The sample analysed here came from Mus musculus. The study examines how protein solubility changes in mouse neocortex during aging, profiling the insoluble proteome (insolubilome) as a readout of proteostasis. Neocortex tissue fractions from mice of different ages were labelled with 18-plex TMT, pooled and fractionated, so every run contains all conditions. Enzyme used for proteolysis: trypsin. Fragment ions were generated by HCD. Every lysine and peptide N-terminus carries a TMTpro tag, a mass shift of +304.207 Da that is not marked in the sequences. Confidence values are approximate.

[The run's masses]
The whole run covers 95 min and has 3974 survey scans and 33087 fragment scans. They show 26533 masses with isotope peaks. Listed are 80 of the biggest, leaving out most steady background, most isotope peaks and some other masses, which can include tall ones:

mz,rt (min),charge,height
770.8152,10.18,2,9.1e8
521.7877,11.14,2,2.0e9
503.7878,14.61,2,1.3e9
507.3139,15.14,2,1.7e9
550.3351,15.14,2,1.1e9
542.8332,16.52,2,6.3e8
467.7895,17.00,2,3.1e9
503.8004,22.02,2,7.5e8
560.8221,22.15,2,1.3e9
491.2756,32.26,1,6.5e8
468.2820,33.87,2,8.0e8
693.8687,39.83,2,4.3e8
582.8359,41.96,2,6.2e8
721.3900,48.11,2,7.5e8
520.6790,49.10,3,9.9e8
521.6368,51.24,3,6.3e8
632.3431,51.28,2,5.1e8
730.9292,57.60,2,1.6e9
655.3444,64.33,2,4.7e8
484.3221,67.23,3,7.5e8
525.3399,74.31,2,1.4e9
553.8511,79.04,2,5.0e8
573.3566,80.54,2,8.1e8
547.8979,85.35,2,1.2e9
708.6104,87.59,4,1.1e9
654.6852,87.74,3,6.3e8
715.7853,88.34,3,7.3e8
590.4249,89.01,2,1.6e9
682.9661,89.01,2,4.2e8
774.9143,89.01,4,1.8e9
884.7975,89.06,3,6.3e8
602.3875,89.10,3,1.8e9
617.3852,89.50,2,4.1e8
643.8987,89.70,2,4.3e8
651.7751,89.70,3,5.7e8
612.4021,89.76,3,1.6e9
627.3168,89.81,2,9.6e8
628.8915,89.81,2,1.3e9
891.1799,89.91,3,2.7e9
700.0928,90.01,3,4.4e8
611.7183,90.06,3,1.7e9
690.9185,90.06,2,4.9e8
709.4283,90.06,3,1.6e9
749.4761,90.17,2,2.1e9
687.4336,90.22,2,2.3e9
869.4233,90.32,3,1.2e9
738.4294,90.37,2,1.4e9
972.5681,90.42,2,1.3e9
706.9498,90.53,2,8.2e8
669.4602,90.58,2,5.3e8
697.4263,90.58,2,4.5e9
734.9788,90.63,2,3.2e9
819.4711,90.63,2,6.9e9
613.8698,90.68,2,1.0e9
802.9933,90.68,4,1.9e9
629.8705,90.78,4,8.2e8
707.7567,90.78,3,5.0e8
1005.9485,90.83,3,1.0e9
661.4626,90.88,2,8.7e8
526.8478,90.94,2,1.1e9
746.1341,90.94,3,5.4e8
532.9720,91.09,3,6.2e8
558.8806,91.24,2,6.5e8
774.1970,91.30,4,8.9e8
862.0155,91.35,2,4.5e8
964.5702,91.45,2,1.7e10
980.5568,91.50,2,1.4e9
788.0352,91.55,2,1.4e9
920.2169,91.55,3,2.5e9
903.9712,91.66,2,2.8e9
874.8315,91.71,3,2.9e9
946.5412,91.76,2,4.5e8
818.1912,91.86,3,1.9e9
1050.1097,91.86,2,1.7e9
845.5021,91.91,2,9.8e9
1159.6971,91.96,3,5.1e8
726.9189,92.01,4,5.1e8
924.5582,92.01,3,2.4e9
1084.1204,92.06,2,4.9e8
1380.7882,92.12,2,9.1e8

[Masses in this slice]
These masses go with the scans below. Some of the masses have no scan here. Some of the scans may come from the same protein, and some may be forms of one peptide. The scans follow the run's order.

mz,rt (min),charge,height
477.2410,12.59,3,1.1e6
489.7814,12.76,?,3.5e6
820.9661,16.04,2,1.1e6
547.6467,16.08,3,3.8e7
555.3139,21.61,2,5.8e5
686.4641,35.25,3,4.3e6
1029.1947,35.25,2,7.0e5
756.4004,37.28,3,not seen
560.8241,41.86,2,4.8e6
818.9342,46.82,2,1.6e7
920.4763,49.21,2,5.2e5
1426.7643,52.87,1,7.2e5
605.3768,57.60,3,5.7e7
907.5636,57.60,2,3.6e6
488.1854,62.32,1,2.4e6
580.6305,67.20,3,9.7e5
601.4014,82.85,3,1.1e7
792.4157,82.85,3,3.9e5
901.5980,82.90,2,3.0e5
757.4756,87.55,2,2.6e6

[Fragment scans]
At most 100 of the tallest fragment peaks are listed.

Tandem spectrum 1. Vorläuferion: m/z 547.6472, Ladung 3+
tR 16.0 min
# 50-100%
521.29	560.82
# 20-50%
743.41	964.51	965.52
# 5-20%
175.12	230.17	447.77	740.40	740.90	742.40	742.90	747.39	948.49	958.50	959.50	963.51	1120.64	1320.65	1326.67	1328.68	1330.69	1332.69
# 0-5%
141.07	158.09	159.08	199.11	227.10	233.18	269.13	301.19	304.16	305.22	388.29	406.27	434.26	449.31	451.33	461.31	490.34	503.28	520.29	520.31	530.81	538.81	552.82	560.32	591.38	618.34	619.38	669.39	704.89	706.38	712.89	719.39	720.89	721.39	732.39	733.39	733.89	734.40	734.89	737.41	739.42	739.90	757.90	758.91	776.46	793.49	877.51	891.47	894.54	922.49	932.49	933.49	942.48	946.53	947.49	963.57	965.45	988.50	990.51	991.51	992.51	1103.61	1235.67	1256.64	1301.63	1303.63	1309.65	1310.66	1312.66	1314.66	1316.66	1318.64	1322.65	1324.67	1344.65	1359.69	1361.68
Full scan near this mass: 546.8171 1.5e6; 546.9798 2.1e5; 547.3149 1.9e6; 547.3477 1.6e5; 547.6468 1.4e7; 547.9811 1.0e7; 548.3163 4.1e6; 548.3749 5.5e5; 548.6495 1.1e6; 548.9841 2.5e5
What each peak is:
y1 175.12
y2 304.16
y4 793.49
y5 894.54
y5 2+ 447.77
y7 1120.64
y7 2+ 560.82
y8 1235.67
b1 406.27
b2 521.29
b3 618.34
b4 747.39
b7 2+ 669.39
y1-NH3 158.09
y4-NH3 776.46
y5-NH3 877.51
y7-NH3 1103.61
b2-H2O 503.28
a4 719.39
int TG-H2O 141.07
int TG 159.08
int PE-CO 199.11
int PE 227.10
int GK 490.34
int TGK 591.38
int GKE 619.38
int PETGKE 946.53
whole tag 305.22
Best match: TDPETGKER (almost certain, 99%)

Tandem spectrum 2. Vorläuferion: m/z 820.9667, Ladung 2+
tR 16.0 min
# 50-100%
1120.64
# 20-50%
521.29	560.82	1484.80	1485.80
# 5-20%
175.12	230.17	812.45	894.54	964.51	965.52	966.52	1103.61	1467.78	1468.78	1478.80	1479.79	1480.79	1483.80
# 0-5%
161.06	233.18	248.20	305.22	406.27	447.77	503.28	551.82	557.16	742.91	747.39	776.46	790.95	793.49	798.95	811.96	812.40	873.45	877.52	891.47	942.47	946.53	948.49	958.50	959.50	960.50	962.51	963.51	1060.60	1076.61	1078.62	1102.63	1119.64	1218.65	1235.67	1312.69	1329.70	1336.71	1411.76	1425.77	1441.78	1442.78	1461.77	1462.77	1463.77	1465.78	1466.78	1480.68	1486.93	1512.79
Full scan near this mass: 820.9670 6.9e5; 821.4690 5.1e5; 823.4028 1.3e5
Same neutral mass as scan 1, in a different charge state and at about the same time. Shared peaks include that scan's b4, y1, y4, y5, y5 2+, y7, y7 2+ and y8.
What each peak is:
y1 175.12
y4 793.49
y5 894.54
y5 2+ 447.77
y7 1120.64
y7 2+ 560.82
y8 1235.67
b1 406.27
b2 521.29
b4 747.39
y4-NH3 776.46
y5-NH3 877.52
y7-H2O 1102.63
y7-NH3 1103.61
y7-H2O 2+ 551.82
y8-NH3 1218.65
b2-H2O 503.28
parent-H2O 2+ 811.96
parent-NH3 2+ 812.45
int PETGKE 946.53
whole tag 305.22
Best match: TDPETGKER (almost certain, 99%)

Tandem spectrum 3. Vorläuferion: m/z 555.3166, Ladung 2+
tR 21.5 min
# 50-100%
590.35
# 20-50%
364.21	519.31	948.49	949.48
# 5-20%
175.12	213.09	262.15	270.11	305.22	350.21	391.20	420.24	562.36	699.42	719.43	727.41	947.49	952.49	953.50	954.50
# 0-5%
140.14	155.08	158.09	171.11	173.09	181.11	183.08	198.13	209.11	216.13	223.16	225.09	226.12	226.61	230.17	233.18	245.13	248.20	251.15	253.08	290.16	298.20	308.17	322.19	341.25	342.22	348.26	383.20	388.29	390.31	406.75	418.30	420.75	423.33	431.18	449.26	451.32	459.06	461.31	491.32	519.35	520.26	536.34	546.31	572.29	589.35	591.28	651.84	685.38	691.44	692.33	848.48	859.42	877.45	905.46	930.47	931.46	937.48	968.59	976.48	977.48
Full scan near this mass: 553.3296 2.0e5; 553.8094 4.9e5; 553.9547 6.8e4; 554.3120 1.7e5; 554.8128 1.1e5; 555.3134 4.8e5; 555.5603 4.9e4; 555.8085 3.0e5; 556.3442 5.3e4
What each peak is:
y1 175.12
y2 262.15
y3 391.20
y5 591.28
y6 692.33
b1 418.30
b2 519.35
b4 719.43
b5 848.48
y1-NH3 158.09
y2-NH3 245.13
a1 390.31
a4 691.44
parent-H2O 2+ 546.31
whole tag 305.22
Best match: ITAEESR (highly likely, 90%)

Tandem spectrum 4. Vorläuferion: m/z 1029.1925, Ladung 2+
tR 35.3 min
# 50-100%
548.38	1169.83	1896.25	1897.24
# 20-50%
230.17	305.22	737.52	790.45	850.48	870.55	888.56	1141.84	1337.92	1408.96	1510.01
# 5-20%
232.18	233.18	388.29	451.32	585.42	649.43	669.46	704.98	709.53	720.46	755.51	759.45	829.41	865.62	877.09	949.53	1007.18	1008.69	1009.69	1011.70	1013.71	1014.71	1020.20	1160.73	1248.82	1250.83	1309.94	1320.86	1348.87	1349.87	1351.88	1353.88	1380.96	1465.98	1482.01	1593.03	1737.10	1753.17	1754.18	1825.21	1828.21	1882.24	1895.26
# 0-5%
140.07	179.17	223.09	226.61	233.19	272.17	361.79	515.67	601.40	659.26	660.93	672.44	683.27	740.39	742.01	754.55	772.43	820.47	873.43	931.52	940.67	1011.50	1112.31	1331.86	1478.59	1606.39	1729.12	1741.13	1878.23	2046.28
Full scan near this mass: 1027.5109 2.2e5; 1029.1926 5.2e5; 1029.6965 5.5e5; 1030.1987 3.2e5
What each peak is:
y1 451.32
y2 548.38
y3 649.43
y4 720.46
y6 888.56
y7 1320.86
y7 2+ 660.93
b1 737.52
b2 1169.83
b4 1337.92
b4 2+ 669.46
b5 1408.96
b5 2+ 704.98
b6 1510.01
b6 2+ 755.51
y6-H2O 870.55
a1 709.53
a2 1141.84
a5 1380.96
a6 1482.01
parent-H2O 2+ 1020.20
int KPA 601.40
int KPAA 672.44
whole tag 305.22
Best match: KKPAATPK (almost certain, 99%)

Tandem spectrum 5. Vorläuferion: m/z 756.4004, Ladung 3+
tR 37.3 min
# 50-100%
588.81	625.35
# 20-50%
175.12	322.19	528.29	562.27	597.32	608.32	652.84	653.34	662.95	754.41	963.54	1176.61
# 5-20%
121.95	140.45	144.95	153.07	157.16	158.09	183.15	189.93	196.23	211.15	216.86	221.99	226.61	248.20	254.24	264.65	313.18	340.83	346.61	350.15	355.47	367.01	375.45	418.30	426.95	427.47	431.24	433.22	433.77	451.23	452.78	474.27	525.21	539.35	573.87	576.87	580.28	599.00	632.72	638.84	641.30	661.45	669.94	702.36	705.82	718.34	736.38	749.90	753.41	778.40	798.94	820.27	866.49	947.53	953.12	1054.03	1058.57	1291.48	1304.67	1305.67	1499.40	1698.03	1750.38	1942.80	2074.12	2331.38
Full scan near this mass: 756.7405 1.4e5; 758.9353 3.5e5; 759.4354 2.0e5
What each peak is:
y1 175.12
y5 431.24
y6 528.29
y6 2+ 264.65
y7 625.35
y7 2+ 313.18
y8 753.41
y9 866.49
y10 963.54
b7 947.53
b7 2+ 474.27
b10 1176.61
b10 2+ 588.81
b11 1304.67
b11 2+ 652.84
y1-NH3 158.09
y7-NH3 608.32
y8-NH3 736.38
int PL-CO 183.15
int PL 211.15
int PPGAAG 451.23
b11 isotope 1305.67
Best match: RSAAAADGGDQPLQPPGAAGR (highly likely, 90%)

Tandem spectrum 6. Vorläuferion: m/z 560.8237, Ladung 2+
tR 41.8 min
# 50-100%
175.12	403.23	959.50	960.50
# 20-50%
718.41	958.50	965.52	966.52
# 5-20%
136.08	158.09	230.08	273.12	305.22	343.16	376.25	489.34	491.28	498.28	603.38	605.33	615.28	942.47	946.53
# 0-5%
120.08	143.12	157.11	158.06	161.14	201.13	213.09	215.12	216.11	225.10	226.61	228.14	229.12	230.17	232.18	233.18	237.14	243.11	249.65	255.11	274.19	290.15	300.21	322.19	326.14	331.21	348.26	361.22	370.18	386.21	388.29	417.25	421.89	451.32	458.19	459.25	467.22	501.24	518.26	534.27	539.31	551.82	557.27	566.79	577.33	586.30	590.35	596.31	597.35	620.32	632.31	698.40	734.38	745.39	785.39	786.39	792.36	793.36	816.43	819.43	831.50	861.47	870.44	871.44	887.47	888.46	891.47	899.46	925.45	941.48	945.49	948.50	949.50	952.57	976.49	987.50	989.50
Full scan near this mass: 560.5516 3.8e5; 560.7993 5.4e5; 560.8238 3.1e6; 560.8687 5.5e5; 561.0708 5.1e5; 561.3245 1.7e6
What each peak is:
y1 175.12
y2 290.15
y3 403.23
y4 518.26
y5 632.31
y6 745.39
b1 376.25
b2 489.34
b3 603.38
b4 718.41
b5 831.50
b6 946.53
y1-H2O 157.11
y1-NH3 158.09
y2-NH3 273.12
y3-NH3 386.21
y4-NH3 501.24
y5-NH3 615.28
a1 348.26
parent-H2O 2+ 551.82
int IND 343.16
int NDLD 458.19
whole tag 305.22
Best match: AINDLDR (almost certain, 99%)

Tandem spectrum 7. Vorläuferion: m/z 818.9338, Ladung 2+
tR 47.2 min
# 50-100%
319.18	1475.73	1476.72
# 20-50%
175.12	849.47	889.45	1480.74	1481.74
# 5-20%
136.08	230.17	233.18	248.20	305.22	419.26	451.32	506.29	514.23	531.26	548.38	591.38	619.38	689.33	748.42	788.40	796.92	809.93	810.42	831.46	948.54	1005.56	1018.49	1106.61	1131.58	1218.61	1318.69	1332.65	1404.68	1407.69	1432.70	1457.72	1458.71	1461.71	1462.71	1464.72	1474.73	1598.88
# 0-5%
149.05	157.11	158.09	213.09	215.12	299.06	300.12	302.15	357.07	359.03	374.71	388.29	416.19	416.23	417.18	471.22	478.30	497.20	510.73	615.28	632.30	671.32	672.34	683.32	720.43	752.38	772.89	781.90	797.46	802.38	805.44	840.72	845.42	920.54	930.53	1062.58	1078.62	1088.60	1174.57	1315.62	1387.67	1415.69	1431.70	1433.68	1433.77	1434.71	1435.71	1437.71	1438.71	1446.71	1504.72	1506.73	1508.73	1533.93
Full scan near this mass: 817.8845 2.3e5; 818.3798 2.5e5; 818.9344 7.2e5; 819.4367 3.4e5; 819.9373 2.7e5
What each peak is:
y1 175.12
y3 319.18
y5 531.26
y6 632.30
y7 689.33
y8 788.40
y9 889.45
y10 1018.49
y11 1131.58
y12 1218.61
b1 419.26
b2 506.29
b3 619.38
b4 748.42
b5 849.47
b6 948.54
b7 1005.56
b8 1106.61
b10 1318.69
y1-H2O 157.11
y1-NH3 158.09
y2-NH3 215.12
y3-NH3 302.15
y4-H2O 416.19
y4-NH3 417.18
y5-NH3 514.23
y6-NH3 615.28
y7-H2O 671.32
b5-H2O 831.46
b6-H2O 930.53
b8-H2O 1088.60
a2 478.30
a3 591.38
a4 720.43
a6 920.54
a8 1078.62
parent-H2O 2+ 809.93
parent-NH3 2+ 810.42
int PD 213.09
int PDS 300.12
whole tag 305.22
Best match: NSLETVGTPDSGR (almost certain, 99%)

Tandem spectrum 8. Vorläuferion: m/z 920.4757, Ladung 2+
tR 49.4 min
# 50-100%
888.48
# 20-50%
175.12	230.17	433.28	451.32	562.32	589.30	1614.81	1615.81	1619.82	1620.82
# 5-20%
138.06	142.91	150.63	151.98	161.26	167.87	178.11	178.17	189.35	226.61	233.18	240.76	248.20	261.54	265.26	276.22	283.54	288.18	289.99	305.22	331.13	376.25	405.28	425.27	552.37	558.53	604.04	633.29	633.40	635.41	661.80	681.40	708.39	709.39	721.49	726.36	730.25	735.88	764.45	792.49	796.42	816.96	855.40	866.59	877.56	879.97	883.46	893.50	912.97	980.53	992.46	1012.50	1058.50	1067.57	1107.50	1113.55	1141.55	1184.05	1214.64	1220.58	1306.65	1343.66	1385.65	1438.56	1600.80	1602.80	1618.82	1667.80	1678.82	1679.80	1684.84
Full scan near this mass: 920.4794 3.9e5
What each peak is:
y1 451.32
y2 552.37
b1 433.28
b2 562.32
b3 709.39
b4 796.42
b5 883.46
b6 1012.50
b7 1141.55
y3-CH4SO 635.41
y4-CH4SO 764.45
y5-CH4SO 893.50
y6-CH4SO 980.53
y7-CH4SO 1067.57
y7-H2O 1113.55
y8-CH4SO 1214.64
a1 405.28
a3 681.40
parent-CH4SO 2+ 888.48
whole tag 305.22
Best match: QEFSSEEM[+15.9949]TK (almost certain, 99%)

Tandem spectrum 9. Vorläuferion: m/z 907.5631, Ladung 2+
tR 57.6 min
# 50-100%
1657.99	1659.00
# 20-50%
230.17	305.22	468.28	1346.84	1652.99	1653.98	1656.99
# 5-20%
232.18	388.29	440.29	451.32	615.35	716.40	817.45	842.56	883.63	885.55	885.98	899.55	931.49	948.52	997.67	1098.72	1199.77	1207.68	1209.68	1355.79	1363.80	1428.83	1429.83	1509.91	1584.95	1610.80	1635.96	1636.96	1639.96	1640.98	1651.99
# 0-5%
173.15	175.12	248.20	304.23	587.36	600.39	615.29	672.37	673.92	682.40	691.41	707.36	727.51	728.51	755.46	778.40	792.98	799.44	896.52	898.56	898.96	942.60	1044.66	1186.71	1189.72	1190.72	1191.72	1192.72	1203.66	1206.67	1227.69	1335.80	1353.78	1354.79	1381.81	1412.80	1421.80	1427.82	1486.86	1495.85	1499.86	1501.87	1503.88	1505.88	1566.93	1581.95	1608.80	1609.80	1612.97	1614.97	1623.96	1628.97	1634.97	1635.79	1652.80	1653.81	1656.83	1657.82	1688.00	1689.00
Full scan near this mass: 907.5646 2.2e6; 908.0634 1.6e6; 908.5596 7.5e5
What each peak is:
y1 451.32
y2 883.63
y3 997.67
y4 1098.72
y5 1199.77
y5 2+ 600.39
y6 1346.84
y6 2+ 673.92
b1 468.28
b2 615.35
b3 716.40
b4 817.45
b5 931.49
b6 1363.80
b6 2+ 682.40
b4-H2O 799.44
a1 440.29
a2 587.36
a6 1335.80
parent-H2O 2+ 898.56
whole tag 305.22
Best match: YFTTNKK (almost certain, 99%)

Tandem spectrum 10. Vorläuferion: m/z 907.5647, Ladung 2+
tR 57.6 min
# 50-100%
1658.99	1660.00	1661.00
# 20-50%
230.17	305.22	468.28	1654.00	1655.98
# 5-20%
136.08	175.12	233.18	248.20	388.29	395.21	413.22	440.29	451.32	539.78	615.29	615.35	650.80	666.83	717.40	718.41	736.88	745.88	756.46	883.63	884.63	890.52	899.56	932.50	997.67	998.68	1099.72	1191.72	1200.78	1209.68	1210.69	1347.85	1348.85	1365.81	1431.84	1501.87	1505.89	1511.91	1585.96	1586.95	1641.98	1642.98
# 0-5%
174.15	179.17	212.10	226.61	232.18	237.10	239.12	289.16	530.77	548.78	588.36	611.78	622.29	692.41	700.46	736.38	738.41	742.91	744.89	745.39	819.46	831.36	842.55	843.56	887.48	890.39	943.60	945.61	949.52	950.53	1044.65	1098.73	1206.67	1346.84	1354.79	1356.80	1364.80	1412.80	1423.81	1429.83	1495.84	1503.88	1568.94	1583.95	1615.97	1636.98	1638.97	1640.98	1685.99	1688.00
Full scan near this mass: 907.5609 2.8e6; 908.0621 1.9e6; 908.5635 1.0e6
The same precursor as scan 9 and at about the same time. Shared peaks include scan 9's b1, b2, y1, y2, y3, y4 and y6.
What each peak is:
y1 451.32
y2 883.63
y3 997.67
y4 1098.73
y6 1346.84
b1 468.28
b2 615.35
a1 440.29
immonium Y 136.08
whole tag 305.22
y2 isotope 884.63
Best match: YFTTNKK (highly likely, 90%)

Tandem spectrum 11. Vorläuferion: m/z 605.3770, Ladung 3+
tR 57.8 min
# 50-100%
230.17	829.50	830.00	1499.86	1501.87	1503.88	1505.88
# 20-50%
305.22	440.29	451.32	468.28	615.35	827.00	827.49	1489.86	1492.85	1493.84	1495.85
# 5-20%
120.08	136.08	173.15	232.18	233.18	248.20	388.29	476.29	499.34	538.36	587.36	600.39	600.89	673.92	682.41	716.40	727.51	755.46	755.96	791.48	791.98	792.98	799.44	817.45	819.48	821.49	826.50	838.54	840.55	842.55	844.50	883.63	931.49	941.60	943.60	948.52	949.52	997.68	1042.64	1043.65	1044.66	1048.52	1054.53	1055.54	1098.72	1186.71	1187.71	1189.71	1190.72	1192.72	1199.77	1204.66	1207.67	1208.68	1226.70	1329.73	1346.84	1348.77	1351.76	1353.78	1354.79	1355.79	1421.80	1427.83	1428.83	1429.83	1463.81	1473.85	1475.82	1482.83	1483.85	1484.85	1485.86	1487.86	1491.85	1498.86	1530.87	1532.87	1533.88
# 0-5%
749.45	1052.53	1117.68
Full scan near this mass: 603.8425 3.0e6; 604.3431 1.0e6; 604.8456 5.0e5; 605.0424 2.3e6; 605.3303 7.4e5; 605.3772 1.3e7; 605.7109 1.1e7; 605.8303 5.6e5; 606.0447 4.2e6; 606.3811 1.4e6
Same neutral mass as scan 9, at another charge and at about the same time. Recurring here: that scan's y1, y2, y3, y4, y5, y5 2+, y6 and y6 2+.
What each peak is:
y1 451.32
y2 883.63
y3 997.68
y3 2+ 499.34
y4 1098.72
y5 1199.77
y5 2+ 600.39
y6 1346.84
y6 2+ 673.92
b1 468.28
b2 615.35
b3 716.40
b4 817.45
b5 931.49
b6 2+ 682.41
b4-H2O 799.44
a1 440.29
a2 587.36
immonium F 120.08
immonium Y 136.08
whole tag 305.22
y5 2+ isotope 600.89
Best match: YFTTNKK (almost certain, 99%)

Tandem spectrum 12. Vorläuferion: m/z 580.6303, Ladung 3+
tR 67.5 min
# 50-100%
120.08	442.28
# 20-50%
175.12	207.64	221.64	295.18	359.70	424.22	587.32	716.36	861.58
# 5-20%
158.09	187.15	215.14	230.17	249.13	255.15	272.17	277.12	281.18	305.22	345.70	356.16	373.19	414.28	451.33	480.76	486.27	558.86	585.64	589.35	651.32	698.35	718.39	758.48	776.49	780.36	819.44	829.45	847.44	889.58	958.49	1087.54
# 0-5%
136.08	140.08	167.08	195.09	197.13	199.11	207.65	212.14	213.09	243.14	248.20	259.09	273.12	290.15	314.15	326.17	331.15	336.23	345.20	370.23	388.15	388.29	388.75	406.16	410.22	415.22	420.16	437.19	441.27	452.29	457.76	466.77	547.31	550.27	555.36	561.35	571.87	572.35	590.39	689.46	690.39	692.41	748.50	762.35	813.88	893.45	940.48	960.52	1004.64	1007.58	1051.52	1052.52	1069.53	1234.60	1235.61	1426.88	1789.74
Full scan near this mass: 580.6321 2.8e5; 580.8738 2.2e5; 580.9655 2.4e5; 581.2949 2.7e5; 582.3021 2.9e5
What each peak is:
y1 175.12
y2 290.15
y3 437.19
y4 550.27
y5 651.32
y6 780.36
y7 893.45
b1 442.28
b1 2+ 221.64
b2 589.35
b2 2+ 295.18
b3 718.39
b3 2+ 359.70
b4 847.44
b4 2+ 424.22
b5 960.52
b5 2+ 480.76
y1-NH3 158.09
y2-NH3 273.12
y3-CH4SO 373.19
y3-NH3 420.16
y4-CH4SO 486.27
y5-CH4SO 587.32
y6-CH4SO 716.36
y6-H2O 762.35
y7-CH4SO 829.45
y8-CH4SO 958.49
y9-CH4SO 1087.54
y10-CH4SO 1234.60
b4-H2O 2+ 415.22
a1 414.28
a2 561.35
a3 690.39
a4 819.44
int TI-CO 187.15
int TI-H2O 197.13
int TI 215.14
int EL 243.14
int FE-CO 249.13
int EE 259.09
int FE 277.12
int FEE-H2O 388.15
int FEE 406.16
immonium F 120.08
whole tag 305.22
y10-CH4SO isotope 1235.61
Best match: HFEELETIM[+15.9949]DR (almost certain, 99%)

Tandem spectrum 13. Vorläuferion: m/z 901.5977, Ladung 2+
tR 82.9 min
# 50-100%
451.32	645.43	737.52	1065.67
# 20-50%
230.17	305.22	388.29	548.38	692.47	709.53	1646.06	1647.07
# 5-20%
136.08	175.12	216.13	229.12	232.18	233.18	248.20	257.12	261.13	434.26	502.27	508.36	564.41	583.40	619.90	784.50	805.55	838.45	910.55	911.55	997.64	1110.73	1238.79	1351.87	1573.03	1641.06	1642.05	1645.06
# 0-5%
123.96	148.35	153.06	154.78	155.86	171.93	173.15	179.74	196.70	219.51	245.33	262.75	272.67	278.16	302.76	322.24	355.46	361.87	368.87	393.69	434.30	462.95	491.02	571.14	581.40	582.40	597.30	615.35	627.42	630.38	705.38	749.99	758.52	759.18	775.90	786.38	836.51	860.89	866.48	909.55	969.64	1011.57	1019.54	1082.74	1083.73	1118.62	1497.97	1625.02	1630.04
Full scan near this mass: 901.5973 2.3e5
What each peak is:
y1 451.32
y2 564.41
y3 692.47
y4 805.55
y6 1065.67
b1 737.52
b3 997.64
b4 1110.73
b5 1238.79
b5 2+ 619.90
b6 1351.87
y1-NH3 434.30
a1 709.53
a3 969.64
a4 1082.74
int PYIQ 502.27
int PYIQL 615.35
immonium Y 136.08
whole tag 305.22
a4 isotope 1083.73
Best match: KPYIQLK (highly likely, 95%)

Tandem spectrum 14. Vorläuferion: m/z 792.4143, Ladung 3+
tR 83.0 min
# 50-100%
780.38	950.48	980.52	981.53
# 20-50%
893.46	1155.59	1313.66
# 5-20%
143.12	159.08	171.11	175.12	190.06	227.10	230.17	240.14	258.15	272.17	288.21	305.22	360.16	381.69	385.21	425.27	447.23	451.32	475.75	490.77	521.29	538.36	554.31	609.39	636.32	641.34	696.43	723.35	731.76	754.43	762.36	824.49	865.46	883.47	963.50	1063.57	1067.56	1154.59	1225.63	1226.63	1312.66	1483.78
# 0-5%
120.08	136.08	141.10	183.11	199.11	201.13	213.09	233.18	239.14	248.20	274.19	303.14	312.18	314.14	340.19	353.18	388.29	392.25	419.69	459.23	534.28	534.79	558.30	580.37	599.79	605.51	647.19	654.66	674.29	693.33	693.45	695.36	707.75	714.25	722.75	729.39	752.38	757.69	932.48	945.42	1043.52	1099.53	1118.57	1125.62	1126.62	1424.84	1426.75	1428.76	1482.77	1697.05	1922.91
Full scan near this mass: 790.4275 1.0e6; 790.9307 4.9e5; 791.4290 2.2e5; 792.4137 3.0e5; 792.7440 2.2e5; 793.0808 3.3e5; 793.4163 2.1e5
What each peak is:
y1 175.12
y2 288.21
y3 425.27
y4 554.31
y5 641.34
y6 754.43
y7 883.47
y8 980.52
y8 2+ 490.77
y9 1067.56
y9 2+ 534.28
y10 1154.59
y11 1225.63
y12 1312.66
y14 1482.77
b1 392.25
b2 521.29
b3 636.32
b4 723.35
b5 780.38
b6 893.46
b7 950.48
b8 1063.57
y7-H2O 865.46
y8-NH3 963.50
b5-H2O 762.36
b7-H2O 932.48
a4 695.36
a5 752.38
int GI-CO 143.12
int SA 159.08
int GI 171.11
int LS-H2O 183.11
int PE-CO 199.11
int LS 201.13
int PE 227.10
int SGI-H2O 240.14
int SGI 258.15
int SPE 314.14
int PEL 340.19
int PELSEH 693.33
whole tag 305.22
y9 2+ isotope 534.79
y8 isotope 981.53
y12 isotope 1313.66
Best match: SEDSGIGLSASSPELSEHLR (almost certain, 99%)

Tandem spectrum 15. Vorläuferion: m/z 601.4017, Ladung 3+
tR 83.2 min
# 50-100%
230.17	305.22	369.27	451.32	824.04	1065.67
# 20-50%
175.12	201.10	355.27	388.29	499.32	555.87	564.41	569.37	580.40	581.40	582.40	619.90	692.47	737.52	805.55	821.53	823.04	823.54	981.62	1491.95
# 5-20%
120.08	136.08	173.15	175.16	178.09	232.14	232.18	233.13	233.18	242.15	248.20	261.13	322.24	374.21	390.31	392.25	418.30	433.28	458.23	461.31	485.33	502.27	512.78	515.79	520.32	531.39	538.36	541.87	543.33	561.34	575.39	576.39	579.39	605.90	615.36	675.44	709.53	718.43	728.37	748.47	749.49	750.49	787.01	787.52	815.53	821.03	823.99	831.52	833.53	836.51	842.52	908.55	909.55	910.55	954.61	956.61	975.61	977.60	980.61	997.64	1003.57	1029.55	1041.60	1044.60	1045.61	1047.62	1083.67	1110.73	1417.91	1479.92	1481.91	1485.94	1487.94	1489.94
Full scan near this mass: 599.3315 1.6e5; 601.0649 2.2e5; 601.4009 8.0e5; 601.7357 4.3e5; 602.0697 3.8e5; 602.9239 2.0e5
The same neutral mass as scan 13, in a different charge state and at about the same time. Recurring here: that scan's b3, b4, b5 2+, y1, y2, y3, y4 and y6.
What each peak is:
y1 451.32
y2 564.41
y3 692.47
y4 805.55
y6 1065.67
b1 737.52
b1 2+ 369.27
b3 997.64
b3 2+ 499.32
b4 1110.73
b4 2+ 555.87
b5 2+ 619.90
y3-NH3 675.44
b3-NH3 980.61
a1 709.53
int PYI 374.21
int PYIQ 502.27
int PYIQL 615.36
immonium Y 136.08
whole tag 305.22
Best match: KPYIQLK (almost certain, 99%)

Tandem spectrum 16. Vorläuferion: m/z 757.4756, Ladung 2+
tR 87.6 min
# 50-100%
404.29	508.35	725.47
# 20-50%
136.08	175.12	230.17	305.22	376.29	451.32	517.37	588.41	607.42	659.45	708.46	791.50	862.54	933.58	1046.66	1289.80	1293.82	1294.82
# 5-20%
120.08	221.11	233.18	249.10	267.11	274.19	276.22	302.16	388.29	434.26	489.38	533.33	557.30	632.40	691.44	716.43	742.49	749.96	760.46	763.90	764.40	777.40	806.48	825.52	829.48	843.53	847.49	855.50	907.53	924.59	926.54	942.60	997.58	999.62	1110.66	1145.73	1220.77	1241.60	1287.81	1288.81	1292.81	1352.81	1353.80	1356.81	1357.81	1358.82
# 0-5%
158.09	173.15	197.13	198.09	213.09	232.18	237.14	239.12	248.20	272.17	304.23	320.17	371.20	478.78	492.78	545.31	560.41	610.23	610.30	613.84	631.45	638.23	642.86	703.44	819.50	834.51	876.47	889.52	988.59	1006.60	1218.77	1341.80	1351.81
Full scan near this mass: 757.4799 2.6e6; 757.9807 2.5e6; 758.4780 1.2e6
What each peak is:
y1 451.32
y2 508.35
y3 607.42
y4 708.46
y5 855.50
y6 926.54
y7 997.58
y8 1110.66
b1 404.29
b2 517.37
b3 588.41
b4 659.45
b5 806.48
b6 907.53
b7 1006.60
y4-NH3 691.44
y5-CH4SO 791.50
y6-CH4SO 862.54
y7-CH4SO 933.58
y8-CH4SO 1046.66
b5-CH4SO 742.49
b6-CH4SO 843.53
b6-H2O 889.52
b7-CH4SO 942.60
b7-H2O 988.59
b8-CH4SO 999.62
a1 376.29
a2 489.38
a3 560.41
a4 631.45
parent-CH4SO 2+ 725.47
whole tag 305.22
Best match: VIAAM[+15.9949]TVGK (almost certain, 99%)

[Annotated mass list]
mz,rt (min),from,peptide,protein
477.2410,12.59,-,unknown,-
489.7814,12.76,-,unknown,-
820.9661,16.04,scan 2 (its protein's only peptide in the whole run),TDPETGKER,Gpd2 (rests on one peptide)
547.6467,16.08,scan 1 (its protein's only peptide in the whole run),TDPETGKER,Gpd2 (rests on one peptide)
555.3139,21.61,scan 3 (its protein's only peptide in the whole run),ITAEESR,Tmem63a (rests on one peptide)
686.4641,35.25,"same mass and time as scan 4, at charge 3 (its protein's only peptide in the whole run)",KKPAATPK,H1-0 (rests on one peptide)
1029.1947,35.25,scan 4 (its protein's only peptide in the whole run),KKPAATPK,H1-0 (rests on one peptide)
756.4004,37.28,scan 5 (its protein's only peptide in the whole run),RSAAAADGGDQPLQPPGAAGR,Xkr6 (rests on one peptide)
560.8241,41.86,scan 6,AINDLDR,Syt7 (or a close relative)
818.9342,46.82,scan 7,NSLETVGTPDSGR,Syt7 (or a close relative)
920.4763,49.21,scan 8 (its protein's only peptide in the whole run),QEFSSEEM[+15.9949]TK,Vcam1 (rests on one peptide)
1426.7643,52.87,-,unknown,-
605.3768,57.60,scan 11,YFTTNKK,Ap2b1
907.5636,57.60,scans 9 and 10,YFTTNKK,Ap2b1
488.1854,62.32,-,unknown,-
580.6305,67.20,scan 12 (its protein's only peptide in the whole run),HFEELETIM[+15.9949]DR,Smarcc1 (or a close relative) (rests on one peptide)
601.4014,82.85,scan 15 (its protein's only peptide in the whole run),KPYIQLK,Usp15 (rests on one peptide)
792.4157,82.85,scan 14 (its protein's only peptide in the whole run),SEDSGIGLSASSPELSEHLR,Dop1b (rests on one peptide)
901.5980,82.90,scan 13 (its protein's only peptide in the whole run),KPYIQLK,Usp15 (rests on one peptide)
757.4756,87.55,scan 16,VIAAM[+15.9949]TVGK,Ap2b1

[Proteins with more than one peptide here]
- Scans 6 and 7: 2 peptides of Isoform 3 of Synaptotagmin-7 (Syt7, Q9R0N7-3). These scans cover residues 51-63 and 70-76 of its 447 residues. Each could also come from a close relative.
- Scans 9, 10, 11 and 16: 2 peptides of AP-2 complex subunit beta (Ap2b1, Q9DBG3). These scans cover residues 6-12 and 37-45 of its 937 residues.